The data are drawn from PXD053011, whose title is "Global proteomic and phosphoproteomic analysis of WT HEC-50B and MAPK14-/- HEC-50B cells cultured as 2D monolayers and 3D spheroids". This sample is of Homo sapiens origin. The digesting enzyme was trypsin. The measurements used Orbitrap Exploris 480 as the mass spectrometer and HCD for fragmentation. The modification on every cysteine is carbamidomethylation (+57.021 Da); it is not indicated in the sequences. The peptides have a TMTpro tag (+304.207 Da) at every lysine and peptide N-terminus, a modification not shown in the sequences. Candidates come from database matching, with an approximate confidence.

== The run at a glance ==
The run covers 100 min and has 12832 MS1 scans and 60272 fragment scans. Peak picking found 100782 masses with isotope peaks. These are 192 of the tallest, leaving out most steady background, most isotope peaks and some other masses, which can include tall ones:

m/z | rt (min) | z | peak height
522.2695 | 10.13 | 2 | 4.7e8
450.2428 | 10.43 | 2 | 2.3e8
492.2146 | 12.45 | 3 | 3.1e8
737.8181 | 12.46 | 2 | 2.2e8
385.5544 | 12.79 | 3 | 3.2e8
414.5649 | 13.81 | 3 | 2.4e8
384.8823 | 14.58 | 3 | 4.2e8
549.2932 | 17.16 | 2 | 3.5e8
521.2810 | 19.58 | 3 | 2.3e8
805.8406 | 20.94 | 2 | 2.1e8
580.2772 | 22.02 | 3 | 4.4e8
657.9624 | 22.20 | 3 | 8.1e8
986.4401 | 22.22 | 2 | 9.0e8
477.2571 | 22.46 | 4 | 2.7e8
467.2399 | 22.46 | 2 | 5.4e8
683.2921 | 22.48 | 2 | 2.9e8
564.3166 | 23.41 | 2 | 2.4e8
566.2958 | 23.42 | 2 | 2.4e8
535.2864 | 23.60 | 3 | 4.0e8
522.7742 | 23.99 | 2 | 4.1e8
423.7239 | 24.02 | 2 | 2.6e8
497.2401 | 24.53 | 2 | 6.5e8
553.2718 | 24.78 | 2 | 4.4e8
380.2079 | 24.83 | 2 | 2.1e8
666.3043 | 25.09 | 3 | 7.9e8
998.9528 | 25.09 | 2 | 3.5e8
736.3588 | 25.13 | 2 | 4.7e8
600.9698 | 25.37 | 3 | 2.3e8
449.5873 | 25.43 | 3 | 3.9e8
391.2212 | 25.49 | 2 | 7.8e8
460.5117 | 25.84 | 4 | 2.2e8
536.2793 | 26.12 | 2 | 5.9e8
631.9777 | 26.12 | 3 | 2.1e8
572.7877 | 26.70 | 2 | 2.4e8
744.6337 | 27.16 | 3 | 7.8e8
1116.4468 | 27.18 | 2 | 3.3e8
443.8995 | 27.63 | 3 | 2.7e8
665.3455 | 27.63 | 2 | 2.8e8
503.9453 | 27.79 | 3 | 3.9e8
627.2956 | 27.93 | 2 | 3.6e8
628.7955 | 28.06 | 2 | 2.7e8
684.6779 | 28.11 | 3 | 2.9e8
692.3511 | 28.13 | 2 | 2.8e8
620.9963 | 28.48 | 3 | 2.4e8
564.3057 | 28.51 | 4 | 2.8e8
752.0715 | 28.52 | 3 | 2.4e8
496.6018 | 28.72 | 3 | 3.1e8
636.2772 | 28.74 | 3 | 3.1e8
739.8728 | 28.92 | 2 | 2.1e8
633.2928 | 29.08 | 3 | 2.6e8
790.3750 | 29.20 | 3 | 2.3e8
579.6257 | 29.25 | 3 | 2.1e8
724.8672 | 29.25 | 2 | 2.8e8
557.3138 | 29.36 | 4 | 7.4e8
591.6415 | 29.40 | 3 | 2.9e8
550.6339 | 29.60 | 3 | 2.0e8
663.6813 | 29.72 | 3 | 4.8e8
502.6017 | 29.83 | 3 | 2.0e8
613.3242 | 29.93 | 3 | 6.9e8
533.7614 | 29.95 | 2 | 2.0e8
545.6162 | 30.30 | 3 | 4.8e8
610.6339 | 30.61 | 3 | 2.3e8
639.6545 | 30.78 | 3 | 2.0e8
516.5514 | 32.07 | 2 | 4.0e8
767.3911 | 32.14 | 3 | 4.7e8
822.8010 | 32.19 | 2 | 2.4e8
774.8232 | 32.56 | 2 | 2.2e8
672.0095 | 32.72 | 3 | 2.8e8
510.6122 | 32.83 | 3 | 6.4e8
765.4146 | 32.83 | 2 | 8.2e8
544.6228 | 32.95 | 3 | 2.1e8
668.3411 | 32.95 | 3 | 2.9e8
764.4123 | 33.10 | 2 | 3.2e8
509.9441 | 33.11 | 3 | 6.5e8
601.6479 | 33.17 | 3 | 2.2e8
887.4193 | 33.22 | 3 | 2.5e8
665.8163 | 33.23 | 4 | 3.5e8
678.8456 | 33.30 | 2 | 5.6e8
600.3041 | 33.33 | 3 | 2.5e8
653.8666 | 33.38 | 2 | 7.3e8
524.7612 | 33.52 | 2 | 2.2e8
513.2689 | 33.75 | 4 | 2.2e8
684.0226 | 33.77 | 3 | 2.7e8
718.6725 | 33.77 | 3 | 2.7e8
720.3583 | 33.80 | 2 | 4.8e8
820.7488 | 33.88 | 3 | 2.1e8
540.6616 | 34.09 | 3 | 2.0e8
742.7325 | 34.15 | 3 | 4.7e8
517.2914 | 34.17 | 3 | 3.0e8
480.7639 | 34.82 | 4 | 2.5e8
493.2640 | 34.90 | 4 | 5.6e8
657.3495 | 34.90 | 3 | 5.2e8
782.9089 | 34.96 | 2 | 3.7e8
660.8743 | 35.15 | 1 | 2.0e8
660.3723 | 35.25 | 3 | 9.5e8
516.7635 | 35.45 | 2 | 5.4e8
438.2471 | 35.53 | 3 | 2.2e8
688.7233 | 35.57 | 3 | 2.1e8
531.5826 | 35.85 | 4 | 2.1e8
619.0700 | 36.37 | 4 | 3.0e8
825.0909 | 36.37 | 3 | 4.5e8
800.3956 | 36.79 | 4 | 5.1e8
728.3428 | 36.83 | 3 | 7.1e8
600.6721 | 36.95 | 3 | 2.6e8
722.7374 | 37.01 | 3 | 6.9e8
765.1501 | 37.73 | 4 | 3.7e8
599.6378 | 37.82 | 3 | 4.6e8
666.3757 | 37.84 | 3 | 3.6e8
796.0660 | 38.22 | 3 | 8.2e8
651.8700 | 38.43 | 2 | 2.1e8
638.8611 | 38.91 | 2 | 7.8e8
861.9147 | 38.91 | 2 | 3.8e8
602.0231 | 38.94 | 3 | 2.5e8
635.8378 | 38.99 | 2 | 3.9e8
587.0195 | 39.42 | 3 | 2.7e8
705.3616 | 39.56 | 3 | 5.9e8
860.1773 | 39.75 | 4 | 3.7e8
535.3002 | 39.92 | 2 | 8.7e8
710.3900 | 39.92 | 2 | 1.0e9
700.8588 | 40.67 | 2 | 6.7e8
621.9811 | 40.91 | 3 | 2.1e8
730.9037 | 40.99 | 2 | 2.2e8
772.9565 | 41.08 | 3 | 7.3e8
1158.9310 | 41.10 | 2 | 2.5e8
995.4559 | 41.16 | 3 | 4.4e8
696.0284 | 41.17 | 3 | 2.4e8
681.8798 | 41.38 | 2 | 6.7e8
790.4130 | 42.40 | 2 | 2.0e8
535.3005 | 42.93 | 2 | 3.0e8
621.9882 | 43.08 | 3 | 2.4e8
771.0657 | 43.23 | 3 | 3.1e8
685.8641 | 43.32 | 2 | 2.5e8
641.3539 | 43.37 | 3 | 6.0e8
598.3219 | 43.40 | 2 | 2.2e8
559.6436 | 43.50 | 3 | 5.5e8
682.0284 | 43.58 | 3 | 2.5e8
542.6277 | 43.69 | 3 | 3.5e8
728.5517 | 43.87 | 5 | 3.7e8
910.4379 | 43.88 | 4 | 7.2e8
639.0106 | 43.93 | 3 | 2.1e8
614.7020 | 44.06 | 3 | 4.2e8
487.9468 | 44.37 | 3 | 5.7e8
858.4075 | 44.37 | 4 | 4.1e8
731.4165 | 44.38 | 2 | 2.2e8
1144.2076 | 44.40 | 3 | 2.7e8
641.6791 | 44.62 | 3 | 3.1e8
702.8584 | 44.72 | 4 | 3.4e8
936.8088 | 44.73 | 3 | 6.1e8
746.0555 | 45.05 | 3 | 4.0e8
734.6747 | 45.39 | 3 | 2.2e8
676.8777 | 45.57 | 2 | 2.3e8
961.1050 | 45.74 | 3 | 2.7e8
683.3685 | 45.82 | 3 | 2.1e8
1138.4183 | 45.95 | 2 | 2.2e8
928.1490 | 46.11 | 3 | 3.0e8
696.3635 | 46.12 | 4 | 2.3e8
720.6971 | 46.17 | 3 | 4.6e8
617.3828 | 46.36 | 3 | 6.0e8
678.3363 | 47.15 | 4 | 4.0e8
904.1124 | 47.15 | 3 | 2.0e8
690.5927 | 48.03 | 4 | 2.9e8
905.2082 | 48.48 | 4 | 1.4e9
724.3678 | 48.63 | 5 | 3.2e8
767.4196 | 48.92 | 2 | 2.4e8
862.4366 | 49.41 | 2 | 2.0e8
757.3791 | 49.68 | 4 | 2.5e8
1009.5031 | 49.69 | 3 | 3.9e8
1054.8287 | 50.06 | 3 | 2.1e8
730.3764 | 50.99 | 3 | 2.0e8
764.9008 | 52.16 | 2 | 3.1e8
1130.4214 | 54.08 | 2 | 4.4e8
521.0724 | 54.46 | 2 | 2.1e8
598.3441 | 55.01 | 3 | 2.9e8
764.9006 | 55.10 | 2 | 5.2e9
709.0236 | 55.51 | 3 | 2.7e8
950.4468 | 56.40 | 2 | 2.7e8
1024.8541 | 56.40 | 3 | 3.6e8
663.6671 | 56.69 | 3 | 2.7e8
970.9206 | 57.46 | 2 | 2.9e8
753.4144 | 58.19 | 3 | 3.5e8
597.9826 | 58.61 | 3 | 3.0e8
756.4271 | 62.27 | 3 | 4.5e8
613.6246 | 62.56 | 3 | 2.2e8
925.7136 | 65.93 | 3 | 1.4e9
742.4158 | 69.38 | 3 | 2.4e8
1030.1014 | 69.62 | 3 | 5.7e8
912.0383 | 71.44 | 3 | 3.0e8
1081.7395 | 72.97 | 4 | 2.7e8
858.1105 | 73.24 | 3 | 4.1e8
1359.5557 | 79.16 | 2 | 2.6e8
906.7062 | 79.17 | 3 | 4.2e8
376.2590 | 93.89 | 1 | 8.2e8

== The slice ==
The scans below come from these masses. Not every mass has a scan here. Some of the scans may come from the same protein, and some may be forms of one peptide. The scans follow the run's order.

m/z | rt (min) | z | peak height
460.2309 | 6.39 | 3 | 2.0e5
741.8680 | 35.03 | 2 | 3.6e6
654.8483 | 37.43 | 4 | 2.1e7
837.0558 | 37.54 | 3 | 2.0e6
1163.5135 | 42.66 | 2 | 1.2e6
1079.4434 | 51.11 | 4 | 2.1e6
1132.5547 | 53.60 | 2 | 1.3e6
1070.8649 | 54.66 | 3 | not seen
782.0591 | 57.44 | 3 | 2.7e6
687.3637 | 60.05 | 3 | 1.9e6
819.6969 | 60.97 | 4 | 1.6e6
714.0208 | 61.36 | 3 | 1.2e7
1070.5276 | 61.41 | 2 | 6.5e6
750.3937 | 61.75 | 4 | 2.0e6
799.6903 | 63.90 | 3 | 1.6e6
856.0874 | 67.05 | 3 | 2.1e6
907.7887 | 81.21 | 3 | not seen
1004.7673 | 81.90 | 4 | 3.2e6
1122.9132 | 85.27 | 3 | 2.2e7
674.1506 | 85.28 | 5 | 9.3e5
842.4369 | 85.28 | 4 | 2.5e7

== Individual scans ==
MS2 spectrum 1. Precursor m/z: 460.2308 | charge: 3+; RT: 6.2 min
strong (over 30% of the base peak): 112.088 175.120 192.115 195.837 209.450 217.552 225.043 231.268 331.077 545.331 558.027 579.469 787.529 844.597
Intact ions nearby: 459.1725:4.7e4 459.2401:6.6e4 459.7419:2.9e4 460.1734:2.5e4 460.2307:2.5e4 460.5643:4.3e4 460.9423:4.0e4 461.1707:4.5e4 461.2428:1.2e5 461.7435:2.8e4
Peptide candidates: no confident match

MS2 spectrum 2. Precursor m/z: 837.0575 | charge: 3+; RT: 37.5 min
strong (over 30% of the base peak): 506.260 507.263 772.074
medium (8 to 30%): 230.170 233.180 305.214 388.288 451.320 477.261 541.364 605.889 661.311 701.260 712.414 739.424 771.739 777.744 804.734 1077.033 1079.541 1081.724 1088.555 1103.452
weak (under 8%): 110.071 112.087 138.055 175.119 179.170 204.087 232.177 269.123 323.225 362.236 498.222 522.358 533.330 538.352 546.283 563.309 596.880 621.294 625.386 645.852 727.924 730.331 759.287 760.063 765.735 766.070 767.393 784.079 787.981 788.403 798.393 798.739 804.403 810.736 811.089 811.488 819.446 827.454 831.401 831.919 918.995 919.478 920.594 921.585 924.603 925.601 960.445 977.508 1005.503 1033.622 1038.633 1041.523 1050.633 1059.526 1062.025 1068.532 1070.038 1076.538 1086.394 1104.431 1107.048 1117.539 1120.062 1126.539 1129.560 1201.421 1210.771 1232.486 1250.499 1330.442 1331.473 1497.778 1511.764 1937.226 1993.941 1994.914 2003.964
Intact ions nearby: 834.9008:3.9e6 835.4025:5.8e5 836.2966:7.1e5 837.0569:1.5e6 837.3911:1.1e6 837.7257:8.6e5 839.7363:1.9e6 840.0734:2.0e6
Peptide candidates:
1. GDS(+79.97)DS(+79.97)EEDEPTKK	99%
Peak annotations:
- 451.320: y1
- 541.364: y4++
- 305.214: cleaved tag
- 477.261: b2
- 605.889: y5++
- 661.311: b4-H3PO4
- 1081.724: y4
- 362.236: b1
- 596.880: y5-H2O++
- 804.403: precursor-H3PO4+++
- 1210.771: y5
- 1201.421: b8-H3PO4
- 546.283: b3-H3PO4
- 727.924: y7++
- 759.287: b4
- 1086.394: b7-H3PO4

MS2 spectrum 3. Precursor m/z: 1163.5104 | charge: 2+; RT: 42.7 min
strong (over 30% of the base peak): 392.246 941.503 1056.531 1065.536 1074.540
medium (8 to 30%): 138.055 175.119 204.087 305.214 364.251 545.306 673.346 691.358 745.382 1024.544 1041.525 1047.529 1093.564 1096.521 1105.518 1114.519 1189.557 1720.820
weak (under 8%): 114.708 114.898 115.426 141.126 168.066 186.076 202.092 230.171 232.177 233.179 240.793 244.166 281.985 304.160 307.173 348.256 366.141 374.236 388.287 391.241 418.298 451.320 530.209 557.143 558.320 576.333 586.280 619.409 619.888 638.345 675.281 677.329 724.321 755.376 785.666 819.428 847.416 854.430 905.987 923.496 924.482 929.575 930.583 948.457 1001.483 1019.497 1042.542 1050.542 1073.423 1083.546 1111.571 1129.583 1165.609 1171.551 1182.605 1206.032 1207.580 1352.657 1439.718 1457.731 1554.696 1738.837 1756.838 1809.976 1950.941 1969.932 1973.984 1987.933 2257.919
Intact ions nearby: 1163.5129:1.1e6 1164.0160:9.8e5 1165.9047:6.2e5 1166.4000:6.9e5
Peptide candidates:
1. SPSDS(+79.97)STAST(+79.97)PVAEQIER	40%
2. SPSDSS(+79.97)TAST(+79.97)PVAEQIER	25%
3. SPSDSST(+79.97)AST(+79.97)PVAEQIER	10%
4. SPSDS(+79.97)STAS(+79.97)TPVAEQIER	10%
Positional isomers that this scan does not fully resolve.
Peak annotations (first sequence):
- 941.503: y8
- 392.246: b1
- 175.119: y1
- 305.214: cleaved tag
- 745.382: y6
- 691.358: b4
- 545.306: y4
- 673.346: b4-H2O
- 1114.519: precursor-H3PO4++
- 364.251: a1
- 1024.544: y9-H3PO4
- 1019.497: b8-H3PO4
- 923.496: y8-H2O
- 558.320: b3-H2O
- 304.160: y2
- 948.457: b7-H3PO4
- 847.416: b6-H3PO4
- 924.482: y8-NH3
- 1554.696: b13-H3PO4
- 1111.571: y10-H3PO4
- 1182.605: y11-H3PO4
- 576.333: b3

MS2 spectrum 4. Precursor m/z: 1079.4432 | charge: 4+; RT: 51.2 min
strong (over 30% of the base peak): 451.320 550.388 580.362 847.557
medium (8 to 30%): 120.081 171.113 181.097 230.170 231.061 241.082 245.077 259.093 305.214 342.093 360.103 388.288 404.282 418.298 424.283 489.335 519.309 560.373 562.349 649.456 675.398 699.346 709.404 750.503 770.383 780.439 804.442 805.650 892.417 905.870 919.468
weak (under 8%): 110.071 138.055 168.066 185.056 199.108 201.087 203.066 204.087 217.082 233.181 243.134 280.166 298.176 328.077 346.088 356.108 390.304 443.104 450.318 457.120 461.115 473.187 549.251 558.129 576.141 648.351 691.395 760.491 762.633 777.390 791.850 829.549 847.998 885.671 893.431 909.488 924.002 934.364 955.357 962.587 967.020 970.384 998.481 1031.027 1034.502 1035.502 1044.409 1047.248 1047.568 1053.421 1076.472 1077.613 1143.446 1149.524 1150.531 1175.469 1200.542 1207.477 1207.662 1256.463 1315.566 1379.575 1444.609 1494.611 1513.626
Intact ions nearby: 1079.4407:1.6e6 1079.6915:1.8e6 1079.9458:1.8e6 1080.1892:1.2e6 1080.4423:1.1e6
Peptide candidates:
1. VDEEDS(+79.97)DEESHHDEM(+15.99)S(+79.97)EQEEELEDDPTVVK	75%
2. VDEEDSDEES(+79.97)HHDEM(+15.99)S(+79.97)EQEEELEDDPTVVK	20%
Positional isomers that this scan does not fully resolve.
Peak annotations (first sequence):
- 451.320: y1
- 550.388: y2
- 847.557: y5
- 649.456: y3
- 519.309: b2
- 750.503: y4
- 305.214: cleaved tag
- 424.283: y5++
- 360.103: internal EDD
- 404.282: b1
- 905.870: b13-H3PO4++
- 342.093: internal EDD-H2O
- 892.417: b5
- 777.390: b4
- 1076.472: b7-H3PO4
- 970.384: b14-H3PO4++
- 648.351: b3
- 110.071: imm H
- 962.587: y6
- 280.166: internal PTV-H2O
- 298.176: internal PTV
- 1077.613: y7
- 473.187: internal LEDD
- 829.549: y5-H2O

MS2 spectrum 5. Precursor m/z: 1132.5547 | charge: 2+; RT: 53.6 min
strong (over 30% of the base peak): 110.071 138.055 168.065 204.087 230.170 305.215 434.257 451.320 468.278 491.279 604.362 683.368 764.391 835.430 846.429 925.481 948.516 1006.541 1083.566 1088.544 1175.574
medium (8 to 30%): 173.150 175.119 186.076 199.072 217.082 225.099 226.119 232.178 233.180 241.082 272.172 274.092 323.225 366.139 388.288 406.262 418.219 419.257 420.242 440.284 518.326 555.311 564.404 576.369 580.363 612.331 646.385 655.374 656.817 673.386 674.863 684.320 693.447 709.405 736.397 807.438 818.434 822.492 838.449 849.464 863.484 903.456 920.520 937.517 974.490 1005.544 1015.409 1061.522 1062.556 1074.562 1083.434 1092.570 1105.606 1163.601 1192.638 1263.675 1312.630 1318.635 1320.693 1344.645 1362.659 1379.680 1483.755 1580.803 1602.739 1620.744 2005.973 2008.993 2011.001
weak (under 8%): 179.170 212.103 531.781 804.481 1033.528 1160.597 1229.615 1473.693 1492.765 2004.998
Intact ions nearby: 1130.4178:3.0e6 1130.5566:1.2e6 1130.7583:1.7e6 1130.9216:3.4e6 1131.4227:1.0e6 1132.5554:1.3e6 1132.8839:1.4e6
Peptide candidates:
1. YSGAYGASVS(+79.97)DEELK	99%
Peak annotations:
- 451.320: y1
- 1083.566: precursor-H3PO4++
- 305.215: cleaved tag
- 468.278: b1
- 683.368: b4
- 1006.541: y6-H3PO4
- 846.429: b5
- 974.490: b7
- 903.456: b6
- 822.492: y4
- 564.404: y2
- 440.284: a1
- 1061.522: b8
- 1192.638: y8-H3PO4
- 655.374: a4
- 1320.693: y10-H3PO4
- 555.311: b2
- 1344.645: b11-H3PO4
- 693.447: y3
- 612.331: b3
- 818.434: a5
- 1602.739: b13-H3PO4
- 1483.755: y11-H3PO4
- 1105.606: y7-H3PO4
- 1263.675: y9-H3PO4
- 937.517: y5
- 804.481: y4-H2O
- 1033.528: a8
- 1160.597: b9
- 1473.693: b12-H3PO4
- 1229.615: b10-H3PO4

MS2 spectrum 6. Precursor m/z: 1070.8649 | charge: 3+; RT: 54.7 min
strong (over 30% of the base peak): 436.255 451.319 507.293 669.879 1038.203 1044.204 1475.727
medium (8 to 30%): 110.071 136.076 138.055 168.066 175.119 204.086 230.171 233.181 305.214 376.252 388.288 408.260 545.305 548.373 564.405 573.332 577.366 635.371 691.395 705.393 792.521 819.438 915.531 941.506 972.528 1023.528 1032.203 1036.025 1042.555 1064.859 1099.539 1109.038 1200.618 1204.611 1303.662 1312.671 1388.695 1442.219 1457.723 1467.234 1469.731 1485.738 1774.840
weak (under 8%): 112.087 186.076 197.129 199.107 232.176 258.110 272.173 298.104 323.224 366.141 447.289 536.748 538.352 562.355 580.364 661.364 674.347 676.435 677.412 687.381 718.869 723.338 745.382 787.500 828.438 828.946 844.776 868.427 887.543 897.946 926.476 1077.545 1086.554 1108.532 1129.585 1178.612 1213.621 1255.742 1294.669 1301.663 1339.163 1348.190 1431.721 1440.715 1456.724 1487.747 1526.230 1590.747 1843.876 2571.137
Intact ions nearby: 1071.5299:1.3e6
Peptide candidates:
1. MAPTPIPTRS(+79.97)PSDSSTASTPVAEQIER	99%
Peak annotations:
- 1038.203: precursor-H3PO4+++
- 1475.727: y14
- 436.255: b1
- 507.293: b2
- 669.879: b10-H3PO4++
- 941.506: y8
- 305.214: cleaved tag
- 1774.840: y17
- 175.119: y1
- 915.531: b6
- 705.393: b4
- 545.305: y4
- 1303.662: y25-H3PO4++
- 819.438: b13-H3PO4++
- 635.371: b9++
- 1204.611: y23-H3PO4++
- 1388.695: y13
- 1200.618: y11
- 1099.539: y21-H3PO4++
- 1064.859: precursor-H2O+++
- 408.260: a1
- 1457.723: y14-H2O
- 1469.731: b26-H3PO4++
- 1042.555: y9
- 1036.025: b18-H3PO4++
- 1339.163: y26-H3PO4++
- 1129.585: y10
- 868.427: b13++
- 1301.663: y12
- 199.107: internal PT
- 112.087: imm R-NH3
- 1086.554: b19-H3PO4++
- 1843.876: y18-H3PO4
- 745.382: y6
- 197.129: internal PV
- 718.869: b10++
- 258.110: internal EQ
- 1590.747: y15
- 687.381: b4-H2O
- 674.347: y5

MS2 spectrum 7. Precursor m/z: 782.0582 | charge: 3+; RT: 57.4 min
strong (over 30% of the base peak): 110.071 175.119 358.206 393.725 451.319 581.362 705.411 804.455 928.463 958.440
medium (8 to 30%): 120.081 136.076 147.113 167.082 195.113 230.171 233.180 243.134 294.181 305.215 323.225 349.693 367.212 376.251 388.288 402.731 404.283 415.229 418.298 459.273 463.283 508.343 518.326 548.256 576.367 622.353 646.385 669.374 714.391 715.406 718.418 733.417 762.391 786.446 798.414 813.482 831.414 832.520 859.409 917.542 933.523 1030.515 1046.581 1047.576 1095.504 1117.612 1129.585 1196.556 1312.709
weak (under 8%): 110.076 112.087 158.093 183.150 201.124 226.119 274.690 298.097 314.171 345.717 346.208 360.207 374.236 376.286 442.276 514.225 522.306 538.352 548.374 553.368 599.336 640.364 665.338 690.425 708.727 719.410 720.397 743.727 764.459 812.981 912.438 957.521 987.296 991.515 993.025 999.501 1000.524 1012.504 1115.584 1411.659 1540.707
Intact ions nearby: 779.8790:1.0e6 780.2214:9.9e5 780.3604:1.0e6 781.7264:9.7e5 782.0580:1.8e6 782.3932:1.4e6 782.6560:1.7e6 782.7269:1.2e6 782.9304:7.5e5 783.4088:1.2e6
Peptide candidates: unknown

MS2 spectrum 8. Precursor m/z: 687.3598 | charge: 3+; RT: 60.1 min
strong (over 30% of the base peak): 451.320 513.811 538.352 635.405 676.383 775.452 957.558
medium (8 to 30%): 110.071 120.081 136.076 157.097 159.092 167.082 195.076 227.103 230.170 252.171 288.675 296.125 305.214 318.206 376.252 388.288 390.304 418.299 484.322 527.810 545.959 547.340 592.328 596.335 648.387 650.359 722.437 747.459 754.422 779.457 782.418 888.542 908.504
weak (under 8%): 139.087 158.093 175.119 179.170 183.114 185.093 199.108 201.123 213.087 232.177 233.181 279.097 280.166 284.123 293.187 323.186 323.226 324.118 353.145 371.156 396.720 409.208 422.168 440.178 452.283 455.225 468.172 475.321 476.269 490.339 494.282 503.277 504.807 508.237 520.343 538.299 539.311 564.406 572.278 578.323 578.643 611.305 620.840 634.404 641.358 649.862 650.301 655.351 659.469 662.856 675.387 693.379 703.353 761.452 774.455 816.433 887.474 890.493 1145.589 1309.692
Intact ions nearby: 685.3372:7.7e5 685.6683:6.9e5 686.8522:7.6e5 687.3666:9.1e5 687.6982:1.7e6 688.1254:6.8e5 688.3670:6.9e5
Peptide candidates:
1. IEEVLS(+79.97)PEGSPSK	90%
Peak annotations:
- 635.405: y3
- 676.383: b3
- 775.452: b4
- 538.352: y2
- 451.320: y1
- 957.558: b6-H3PO4
- 779.457: y5
- 305.214: cleaved tag
- 418.299: b1
- 318.206: y3++
- 547.340: b2
- 167.082: internal SP-H2O
- 227.103: internal PE
- 888.542: b5
- 722.437: y4
- 747.459: a4
- 648.387: a3
- 390.304: a1
- 908.504: y6
- 157.097: internal SP-CO
- 199.108: internal PE-CO
- 890.493: y6-H2O
- 371.156: internal PEGS
- 761.452: y5-H2O
- 503.277: y7++
- 284.123: internal PEG
- 185.093: internal SP
- 520.343: y2-H2O

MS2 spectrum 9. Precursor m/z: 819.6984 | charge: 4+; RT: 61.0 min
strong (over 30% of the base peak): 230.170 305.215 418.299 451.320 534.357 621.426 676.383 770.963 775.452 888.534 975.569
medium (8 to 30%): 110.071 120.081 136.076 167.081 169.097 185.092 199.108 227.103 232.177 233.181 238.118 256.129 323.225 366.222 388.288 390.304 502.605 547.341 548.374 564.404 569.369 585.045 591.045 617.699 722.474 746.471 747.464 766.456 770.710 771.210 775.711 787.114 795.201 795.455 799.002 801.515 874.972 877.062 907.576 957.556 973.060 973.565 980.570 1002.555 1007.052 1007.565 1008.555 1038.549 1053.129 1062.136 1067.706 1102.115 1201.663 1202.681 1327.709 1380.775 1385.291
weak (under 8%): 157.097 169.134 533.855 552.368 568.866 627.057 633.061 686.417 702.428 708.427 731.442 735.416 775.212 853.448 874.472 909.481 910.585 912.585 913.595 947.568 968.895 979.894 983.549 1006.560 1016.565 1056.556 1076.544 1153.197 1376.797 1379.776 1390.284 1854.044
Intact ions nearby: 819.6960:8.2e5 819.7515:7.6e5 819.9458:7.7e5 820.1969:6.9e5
Compared with scan 8, the neutral mass is about 1215.71 Da heavier. The peaks in common include that scan's b1, b2, b3, b4, b5 and y1.
Peptide candidates:
1. IEEVLSPEGS(+79.97)PSKS(+79.97)PSKK	95%
Peak annotations:
- 451.320: y1
- 775.452: b4
- 975.569: b6
- 534.357: y4++
- 676.383: b3
- 888.534: b5
- 305.215: cleaved tag
- 418.299: b1
- 795.455: precursor-H3PO4++++ iso1
- 617.699: y8+++
- 795.201: precursor-H3PO4++++
- 547.341: b2
- 957.556: b6-H2O
- 227.103: internal PE
- 1327.709: b10-H3PO4
- 877.062: y8-H3PO4++
- 1067.706: y4
- 1102.115: y12-H3PO4++
- 167.081: internal SP-H2O
- 199.108: internal PE-CO
- 1201.663: b8
- 390.304: a1
- 569.369: y5-H3PO4++ iso1
- 185.092: internal SP
- 568.866: y5-H3PO4++
- 947.568: a6
- 157.097: internal SP-CO

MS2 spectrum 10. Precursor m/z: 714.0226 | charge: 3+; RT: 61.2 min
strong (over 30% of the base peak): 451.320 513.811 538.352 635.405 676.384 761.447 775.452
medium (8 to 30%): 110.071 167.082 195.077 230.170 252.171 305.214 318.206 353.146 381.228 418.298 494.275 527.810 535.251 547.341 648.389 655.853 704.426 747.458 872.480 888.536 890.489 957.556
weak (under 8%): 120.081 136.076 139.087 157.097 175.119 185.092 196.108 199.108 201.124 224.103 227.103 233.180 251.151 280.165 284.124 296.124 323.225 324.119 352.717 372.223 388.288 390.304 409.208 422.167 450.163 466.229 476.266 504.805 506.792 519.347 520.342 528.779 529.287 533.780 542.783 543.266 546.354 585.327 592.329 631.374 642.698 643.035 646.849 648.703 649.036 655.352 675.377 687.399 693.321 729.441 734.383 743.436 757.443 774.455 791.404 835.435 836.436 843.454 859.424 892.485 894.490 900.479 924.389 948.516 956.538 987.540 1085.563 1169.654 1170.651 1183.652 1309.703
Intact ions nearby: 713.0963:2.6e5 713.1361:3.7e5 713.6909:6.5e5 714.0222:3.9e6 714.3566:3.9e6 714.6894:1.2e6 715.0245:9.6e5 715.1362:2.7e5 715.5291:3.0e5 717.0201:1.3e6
Against scan 8, the neutral mass is about 79.99 Da heavier. The peaks in common include that scan's b2, b3, b4, b5, y1, y2, y3 and y3++. Moved by the same mass, divided by the ion's charge: scan 8's y7++ to 543.266.
Peptide candidates:
1. IEEVLS(+79.97)PEGS(+79.97)PSK	99%
Peak annotations:
- 676.384: b3
- 775.452: b4
- 635.405: y3
- 538.352: y2
- 451.320: y1
- 761.447: y5-H3PO4
- 381.228: y5-H3PO4++
- 957.556: b6-H3PO4
- 418.298: b1
- 167.082: internal PS-H2O
- 547.341: b2
- 747.458: a4
- 318.206: y3++
- 888.536: b5
- 305.214: cleaved tag
- 648.389: a3
- 890.489: y6-H3PO4
- 704.426: y4-H3PO4
- 494.275: y7-H3PO4++
- 352.717: y4-H3PO4++
- 227.103: internal PE
- 390.304: a1
- 199.108: internal PE-CO
- 1183.652: b8-H3PO4
- 543.266: y7++
- 185.092: internal PS
- 757.443: b4-H2O
- 520.342: y2-H2O
- 284.124: internal PEG
- 157.097: internal PS-CO
- 987.540: y7-H3PO4
- 859.424: y5
- 519.347: a2

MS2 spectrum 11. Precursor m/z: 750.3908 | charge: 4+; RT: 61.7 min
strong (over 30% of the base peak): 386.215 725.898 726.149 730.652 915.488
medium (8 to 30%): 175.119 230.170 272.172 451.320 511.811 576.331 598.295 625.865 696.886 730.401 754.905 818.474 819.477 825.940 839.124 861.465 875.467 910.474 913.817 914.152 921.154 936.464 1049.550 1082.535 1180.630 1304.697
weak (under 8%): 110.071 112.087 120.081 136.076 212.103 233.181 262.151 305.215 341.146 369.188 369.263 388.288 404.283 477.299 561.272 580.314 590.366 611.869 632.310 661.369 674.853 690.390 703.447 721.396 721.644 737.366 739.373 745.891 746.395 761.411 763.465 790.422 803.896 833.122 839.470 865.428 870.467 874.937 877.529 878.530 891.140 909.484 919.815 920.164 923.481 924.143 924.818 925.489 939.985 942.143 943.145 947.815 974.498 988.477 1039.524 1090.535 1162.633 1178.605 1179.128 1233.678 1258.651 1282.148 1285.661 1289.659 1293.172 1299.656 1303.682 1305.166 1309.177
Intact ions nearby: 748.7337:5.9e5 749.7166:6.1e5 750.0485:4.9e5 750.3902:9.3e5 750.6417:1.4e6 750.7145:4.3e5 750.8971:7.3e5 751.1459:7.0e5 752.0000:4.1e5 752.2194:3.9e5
Peptide candidates:
1. KSES(+79.97)EVEEAAAIIAQRPDNPR	95%
Peak annotations:
- 726.149: precursor-H3PO4++++ iso1
- 725.898: precursor-H3PO4++++
- 386.215: y3
- 598.295: y5
- 936.464: y8-NH3
- 825.940: y15++
- 875.467: y16++
- 175.119: y1
- 1082.535: y20-H3PO4++
- 272.172: y2
- 861.465: b11-H3PO4++
- 576.331: b5-H3PO4++
- 1049.550: y9-NH3
- 511.811: b4-H3PO4++
- 754.905: b8-H3PO4++
- 1304.697: y12-NH3
- 625.865: b6-H3PO4++
- 696.886: y13++
- 974.498: y18-H3PO4++
- 305.215: cleaved tag
- 477.299: b3++
- 690.390: b7-H3PO4++
- 739.373: b7++
- 369.263: b1++
- 369.188: y3-NH3
- 212.103: internal NP
- 761.411: y14++
- 803.896: b8++
- 939.985: y17++
- 790.422: b9-H3PO4++
- 874.937: b10++
- 674.853: b6++
- 1162.633: y10-NH3
- 1233.678: y11-NH3
- 661.369: y12++
- 745.891: precursor-H2O++++
- 737.366: y6-NH3
- 112.087: imm R-NH3
- 942.143: b20+++
- 865.428: y7-NH3

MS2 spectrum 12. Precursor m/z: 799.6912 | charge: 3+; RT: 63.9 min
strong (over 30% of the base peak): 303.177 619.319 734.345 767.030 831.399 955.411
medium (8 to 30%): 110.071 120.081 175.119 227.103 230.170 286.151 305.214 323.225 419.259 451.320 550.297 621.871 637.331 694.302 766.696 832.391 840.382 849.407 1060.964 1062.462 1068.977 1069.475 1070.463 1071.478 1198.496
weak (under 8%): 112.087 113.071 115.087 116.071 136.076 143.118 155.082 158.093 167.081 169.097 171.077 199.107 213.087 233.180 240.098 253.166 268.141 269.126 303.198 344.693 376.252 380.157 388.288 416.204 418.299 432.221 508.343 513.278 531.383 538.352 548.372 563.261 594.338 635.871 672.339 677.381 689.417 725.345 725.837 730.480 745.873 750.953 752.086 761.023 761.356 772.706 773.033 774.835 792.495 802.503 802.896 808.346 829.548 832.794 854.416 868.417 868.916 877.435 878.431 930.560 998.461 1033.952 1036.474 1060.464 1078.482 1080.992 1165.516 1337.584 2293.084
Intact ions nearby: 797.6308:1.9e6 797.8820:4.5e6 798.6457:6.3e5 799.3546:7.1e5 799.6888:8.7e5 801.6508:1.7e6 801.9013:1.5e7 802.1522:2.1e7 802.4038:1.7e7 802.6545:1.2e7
Peptide candidates:
1. NMS(+79.97)PDLRQDFNMMEQR at M+1	99%
Peak annotations:
- 734.345: y11++
- 767.030: precursor-H3PO4+++ iso1
- 303.177: y2
- 619.319: b3-H3PO4
- 831.399: b5-H3PO4
- 955.411: y7
- 175.119: y1
- 840.382: y13++
- 766.696: precursor-H3PO4+++
- 1198.496: y9
- 419.259: b1
- 305.214: cleaved tag
- 120.081: imm F
- 286.151: y2-NH3
- 550.297: b2
- 694.302: y5
- 672.339: b9-H3PO4++
- 802.896: b11-H3PO4++
- 725.837: y11-NH3++
- 513.278: internal DLRQ
- 158.093: y1-NH3
- 808.346: y6
- 112.087: imm R-NH3
- 563.261: y4
- 868.916: b12-H3PO4++ iso1
- 998.461: b14-H3PO4++
- 725.345: y11-H2O++
- 868.417: b12-H3PO4++
- 1337.584: y10-NH3
- 745.873: b10-H3PO4++
- 432.221: y3
- 213.087: internal PD

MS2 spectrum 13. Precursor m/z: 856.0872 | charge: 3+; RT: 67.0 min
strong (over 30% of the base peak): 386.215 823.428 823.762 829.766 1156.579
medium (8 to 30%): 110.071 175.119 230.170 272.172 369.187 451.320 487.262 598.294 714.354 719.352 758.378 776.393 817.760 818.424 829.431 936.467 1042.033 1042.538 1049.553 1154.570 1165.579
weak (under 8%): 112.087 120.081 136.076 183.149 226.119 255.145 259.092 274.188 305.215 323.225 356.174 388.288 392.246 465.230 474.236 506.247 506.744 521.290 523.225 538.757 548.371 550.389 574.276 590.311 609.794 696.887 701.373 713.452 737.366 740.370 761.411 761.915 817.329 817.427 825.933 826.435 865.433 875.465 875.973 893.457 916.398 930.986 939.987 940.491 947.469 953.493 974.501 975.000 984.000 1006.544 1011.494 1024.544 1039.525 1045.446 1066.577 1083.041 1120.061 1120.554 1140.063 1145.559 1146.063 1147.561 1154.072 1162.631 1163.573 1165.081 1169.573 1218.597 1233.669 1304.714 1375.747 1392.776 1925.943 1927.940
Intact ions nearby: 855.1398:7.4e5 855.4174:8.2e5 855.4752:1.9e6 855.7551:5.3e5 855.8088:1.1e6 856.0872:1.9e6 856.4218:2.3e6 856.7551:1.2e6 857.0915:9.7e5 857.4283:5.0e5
Compared with scan 11, the neutral mass is about 432.29 Da lighter. Shared peaks include that scan's y2, y3, y5, y13++, y14++, y15++, y16++ and y17++.
Peptide candidates:
1. SES(+79.97)EVEEAAAIIAQRPDNPR	99%
Peak annotations:
- 823.762: precursor-H3PO4+++ iso1
- 386.215: y3
- 823.428: precursor-H3PO4+++
- 1042.538: b17-H3PO4++ iso1
- 272.172: y2
- 598.294: y5
- 1042.033: b17-H3PO4++
- 175.119: y1
- 1049.553: y9-NH3
- 719.352: b4-H3PO4
- 936.467: y8-NH3
- 818.424: b5-H3PO4
- 369.187: y3-NH3
- 305.215: cleaved tag
- 696.887: y13++
- 975.000: y18-H3PO4++ iso1
- 875.973: y16++ iso1
- 1233.669: y11-NH3
- 737.366: y6-NH3
- 590.311: b3-H3PO4
- 940.491: y17++ iso1
- 392.246: b1
- 916.398: b5
- 953.493: y8
- 875.465: y16++
- 1162.631: y10-NH3
- 521.290: b2
- 255.145: y2-NH3
- 1045.446: b6
- 974.501: y18-H3PO4++
- 865.433: y7-NH3
- 1066.577: y9
- 947.469: b6-H3PO4
- 939.987: y17++
- 1375.747: y13-NH3
- 761.411: y14++
- 817.329: b4
- 825.933: y15++
- 1304.714: y12-NH3
- 112.087: imm R-NH3
- 1392.776: y13
- 930.986: y17-H2O++

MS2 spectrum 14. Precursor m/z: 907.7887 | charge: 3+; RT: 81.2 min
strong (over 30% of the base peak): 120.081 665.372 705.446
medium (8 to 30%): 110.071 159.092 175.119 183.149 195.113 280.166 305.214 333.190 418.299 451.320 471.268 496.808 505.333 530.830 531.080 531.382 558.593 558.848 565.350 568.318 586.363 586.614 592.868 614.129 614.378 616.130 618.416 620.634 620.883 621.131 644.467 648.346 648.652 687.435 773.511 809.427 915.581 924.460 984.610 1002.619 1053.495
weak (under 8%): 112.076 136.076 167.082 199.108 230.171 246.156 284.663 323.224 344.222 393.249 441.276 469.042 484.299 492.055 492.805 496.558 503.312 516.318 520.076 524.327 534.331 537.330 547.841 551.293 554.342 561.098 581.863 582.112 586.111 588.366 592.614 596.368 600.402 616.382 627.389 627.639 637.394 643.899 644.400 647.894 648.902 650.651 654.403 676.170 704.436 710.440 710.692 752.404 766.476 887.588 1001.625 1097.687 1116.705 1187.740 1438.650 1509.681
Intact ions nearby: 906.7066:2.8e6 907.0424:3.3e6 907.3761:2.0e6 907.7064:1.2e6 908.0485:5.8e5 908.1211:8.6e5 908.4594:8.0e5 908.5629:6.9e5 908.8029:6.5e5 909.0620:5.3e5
Peptide candidates:
1. LSLSPISLAES(+79.97)WEDGSPPPQAR	85%
2. LSLSPIS(+79.97)LAESWEDGSPPPQAR	15%
Positional isomers that this scan does not fully resolve.
Peak annotations (first sequence):
- 665.372: y6
- 705.446: b4
- 418.299: b1
- 809.427: y8
- 568.318: y5
- 618.416: b3
- 687.435: b4-H2O
- 471.268: y4
- 915.581: b6
- 984.610: b7-H2O
- 195.113: internal PP
- 1002.619: b7
- 924.460: y9
- 175.119: y1
- 505.333: b2
- 305.214: cleaved tag
- 333.190: y6++
- 159.092: imm W
- 648.346: y6-NH3
- 1053.495: y10
- 1097.687: b8-H2O
- 887.588: a6
- 600.402: b3-H2O
- 752.404: y7
- 284.663: y5++
- 551.293: y5-NH3
- 246.156: y2

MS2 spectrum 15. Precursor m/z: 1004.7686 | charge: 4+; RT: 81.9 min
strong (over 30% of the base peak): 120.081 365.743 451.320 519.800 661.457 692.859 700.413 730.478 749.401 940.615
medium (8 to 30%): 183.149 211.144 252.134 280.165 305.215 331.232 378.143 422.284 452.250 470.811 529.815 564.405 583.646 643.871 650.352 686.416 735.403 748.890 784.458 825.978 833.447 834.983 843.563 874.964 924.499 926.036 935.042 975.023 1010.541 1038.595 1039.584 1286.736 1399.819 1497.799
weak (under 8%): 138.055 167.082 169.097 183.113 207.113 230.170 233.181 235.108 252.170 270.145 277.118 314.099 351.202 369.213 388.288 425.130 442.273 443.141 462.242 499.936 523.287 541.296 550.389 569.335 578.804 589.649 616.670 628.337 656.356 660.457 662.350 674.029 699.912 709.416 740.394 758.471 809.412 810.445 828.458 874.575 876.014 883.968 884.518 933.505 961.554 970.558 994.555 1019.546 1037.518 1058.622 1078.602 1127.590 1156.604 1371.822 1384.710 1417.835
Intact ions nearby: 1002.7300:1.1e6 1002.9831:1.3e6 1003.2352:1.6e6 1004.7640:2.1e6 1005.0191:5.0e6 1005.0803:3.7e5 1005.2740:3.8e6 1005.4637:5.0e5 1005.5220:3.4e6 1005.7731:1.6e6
Peptide candidates:
1. HKS(+79.97)DVEIPATVTAFSFEDDTVPLS(+79.97)PLK	99%
Peak annotations:
- 749.401: b7++
- 661.457: y3
- 940.615: y6-H3PO4
- 451.320: y1
- 519.800: y6++
- 730.478: y4-H3PO4
- 700.413: b7-H3PO4++
- 365.743: y4-H3PO4++
- 692.859: b6++
- 120.081: imm F
- 1038.595: y6
- 874.964: b10-H2O++
- 643.871: b6-H3PO4++
- 378.143: internal PLS(+79.97)
- 470.811: y6-H3PO4++
- 1399.819: b7-H3PO4
- 183.149: internal IP-CO
- 564.405: y2
- 833.447: b9++
- 1497.799: b7
- 975.023: b12-H2O++
- 252.134: internal PAT-H2O
- 211.144: internal IP
- 1286.736: b6-H3PO4
- 834.983: b10-H3PO4++
- 1010.541: b13-H2O++
- 784.458: b9-H3PO4++
- 422.284: y5-H3PO4++
- 935.042: b12-H3PO4++
- 305.215: cleaved tag
- 331.232: y3++
- 843.563: y5-H3PO4
- 529.815: b4-H3PO4++
- 270.145: internal PAT
- 970.558: b13-H3PO4++
- 578.804: b4++
- 207.113: internal FS-CO
- 1384.710: b6
- 235.108: internal FS
- 884.518: b11-H3PO4++
- 1019.546: b13++
- 1127.590: b15-H2O++
- 656.356: b12+++
- 883.968: b10++
- 628.337: b5++
- 1058.622: b4-H3PO4
- 828.458: y4
- 442.273: b1
- 933.505: b11++
- 499.936: b7+++
- 569.335: y7++
- 369.213: internal PATV
- 462.242: b6+++
- 541.296: internal PATVTA
- 277.118: internal FE
- 874.575: b2
- 169.097: internal PA
- 589.649: b10+++
- 1156.604: b4
- 810.445: y4-H2O
- 740.394: b7-H2O++

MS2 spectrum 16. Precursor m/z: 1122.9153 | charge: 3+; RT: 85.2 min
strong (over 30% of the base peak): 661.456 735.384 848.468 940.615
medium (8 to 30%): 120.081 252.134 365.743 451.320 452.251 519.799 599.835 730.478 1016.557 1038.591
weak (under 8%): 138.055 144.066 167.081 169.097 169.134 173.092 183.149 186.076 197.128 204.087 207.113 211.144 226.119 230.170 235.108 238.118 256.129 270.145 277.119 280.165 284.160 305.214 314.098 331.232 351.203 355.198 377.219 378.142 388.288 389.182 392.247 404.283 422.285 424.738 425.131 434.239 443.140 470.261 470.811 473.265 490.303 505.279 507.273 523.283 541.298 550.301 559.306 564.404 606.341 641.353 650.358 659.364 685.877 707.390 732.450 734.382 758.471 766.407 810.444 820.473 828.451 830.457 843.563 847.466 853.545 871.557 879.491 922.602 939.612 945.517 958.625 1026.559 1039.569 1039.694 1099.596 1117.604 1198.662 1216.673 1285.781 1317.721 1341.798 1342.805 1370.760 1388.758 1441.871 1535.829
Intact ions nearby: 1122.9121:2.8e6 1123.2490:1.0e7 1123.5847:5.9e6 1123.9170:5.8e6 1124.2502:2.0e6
Relative to scan 15, this peptide measures about 649.32 Da lighter. Recurring here: scan 15's y1, y2, y3, y3++, y4, y6 and y6++. Moved by the same mass: scan 15's b4 to 507.273 (b2 here), b6 to 735.384 (b4 here), b7 to 848.468 (b5 here).
Peptide candidates:
1. SDVEIPATVTAFSFEDDTVPLS(+79.97)PLK	99%
Peak annotations:
- 848.468: b5
- 735.384: b4
- 940.615: y6-H3PO4
- 661.456: y3
- 730.478: y4-H3PO4
- 451.320: y1
- 252.134: internal PAT-H2O
- 1038.591: y6
- 365.743: y4-H3PO4++
- 120.081: imm F
- 1016.557: b7
- 519.799: y6++
- 507.273: b2
- 820.473: a5
- 606.341: b3
- 1099.596: b8-H2O
- 270.145: internal PAT
- 378.142: internal PLS(+79.97)
- 1117.604: b8
- 470.811: y6-H3PO4++
- 564.404: y2
- 1216.673: b9
- 183.149: internal IP-CO
- 1198.662: b9-H2O
- 843.563: y5-H3PO4
- 707.390: a4
- 235.108: internal FS
- 1317.721: b10
- 1388.758: b11
- 169.097: internal PA
- 305.214: cleaved tag
- 211.144: internal IP
- 331.232: y3++
- 422.285: y5-H3PO4++
- 830.457: b5-H2O
- 197.128: internal VP
- 470.261: internal PATVT
- 828.451: y4
- 207.113: internal FS-CO
- 1535.829: b12
- 277.119: internal FE
- 173.092: internal AT
- 541.298: internal PATVTA
- 169.134: internal VP-CO
- 810.444: y4-H2O
- 945.517: b6
- 392.247: b1

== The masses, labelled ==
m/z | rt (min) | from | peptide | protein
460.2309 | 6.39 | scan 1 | unlabelled | -
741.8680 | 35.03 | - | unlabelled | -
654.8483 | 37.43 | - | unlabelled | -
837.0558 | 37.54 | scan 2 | GDS(+79.97)DS(+79.97)EEDEPTKK | PRCC
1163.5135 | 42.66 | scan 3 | SPSDS(+79.97)STAST(+79.97)PVAEQIER (site uncertain) | DBN1
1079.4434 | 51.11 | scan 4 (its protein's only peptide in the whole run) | VDEEDS(+79.97)DEESHHDEM(+15.99)S(+79.97)EQEEELEDDPTVVK (site uncertain) | MTRES1 (rests on one peptide)
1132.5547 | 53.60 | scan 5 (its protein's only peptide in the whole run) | YSGAYGASVS(+79.97)DEELK | CHCHD3 (rests on one peptide)
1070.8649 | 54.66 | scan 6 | MAPTPIPTRS(+79.97)PSDSSTASTPVAEQIER | DBN1
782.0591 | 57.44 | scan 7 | unlabelled | -
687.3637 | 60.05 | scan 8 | IEEVLS(+79.97)PEGSPSK | ADD3
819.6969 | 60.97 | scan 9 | IEEVLSPEGS(+79.97)PSKS(+79.97)PSKK | ADD3
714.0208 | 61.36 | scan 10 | IEEVLS(+79.97)PEGS(+79.97)PSK | ADD3
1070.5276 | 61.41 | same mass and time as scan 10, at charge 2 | IEEVLS(+79.97)PEGS(+79.97)PSK | ADD3
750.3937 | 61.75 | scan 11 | KSES(+79.97)EVEEAAAIIAQRPDNPR | DBN1
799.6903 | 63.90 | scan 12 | NMS(+79.97)PDLRQDFNMMEQR at M+1 | ADD3
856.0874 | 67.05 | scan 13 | SES(+79.97)EVEEAAAIIAQRPDNPR | DBN1
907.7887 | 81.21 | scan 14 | LSLSPISLAES(+79.97)WEDGSPPPQAR (site uncertain) | C1orf226
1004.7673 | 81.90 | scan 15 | HKS(+79.97)DVEIPATVTAFSFEDDTVPLS(+79.97)PLK | ADD3
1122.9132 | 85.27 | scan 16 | SDVEIPATVTAFSFEDDTVPLS(+79.97)PLK | ADD3
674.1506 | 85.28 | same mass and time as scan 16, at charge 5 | SDVEIPATVTAFSFEDDTVPLS(+79.97)PLK | ADD3
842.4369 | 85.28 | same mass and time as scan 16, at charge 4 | SDVEIPATVTAFSFEDDTVPLS(+79.97)PLK | ADD3

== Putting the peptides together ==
- Scans 3, 6, 11 and 13: 4 peptides of Drebrin (DBN1, Q16643). These scans cover residues 271-291 and 328-354 of its 649 residues.
- Scans 8, 9, 10, 12, 15 and 16: 5 peptides of Gamma-adducin (ADD3, Q9UEY8). These scans cover residues 40-55, 400-426 and 668-685 of its 706 residues.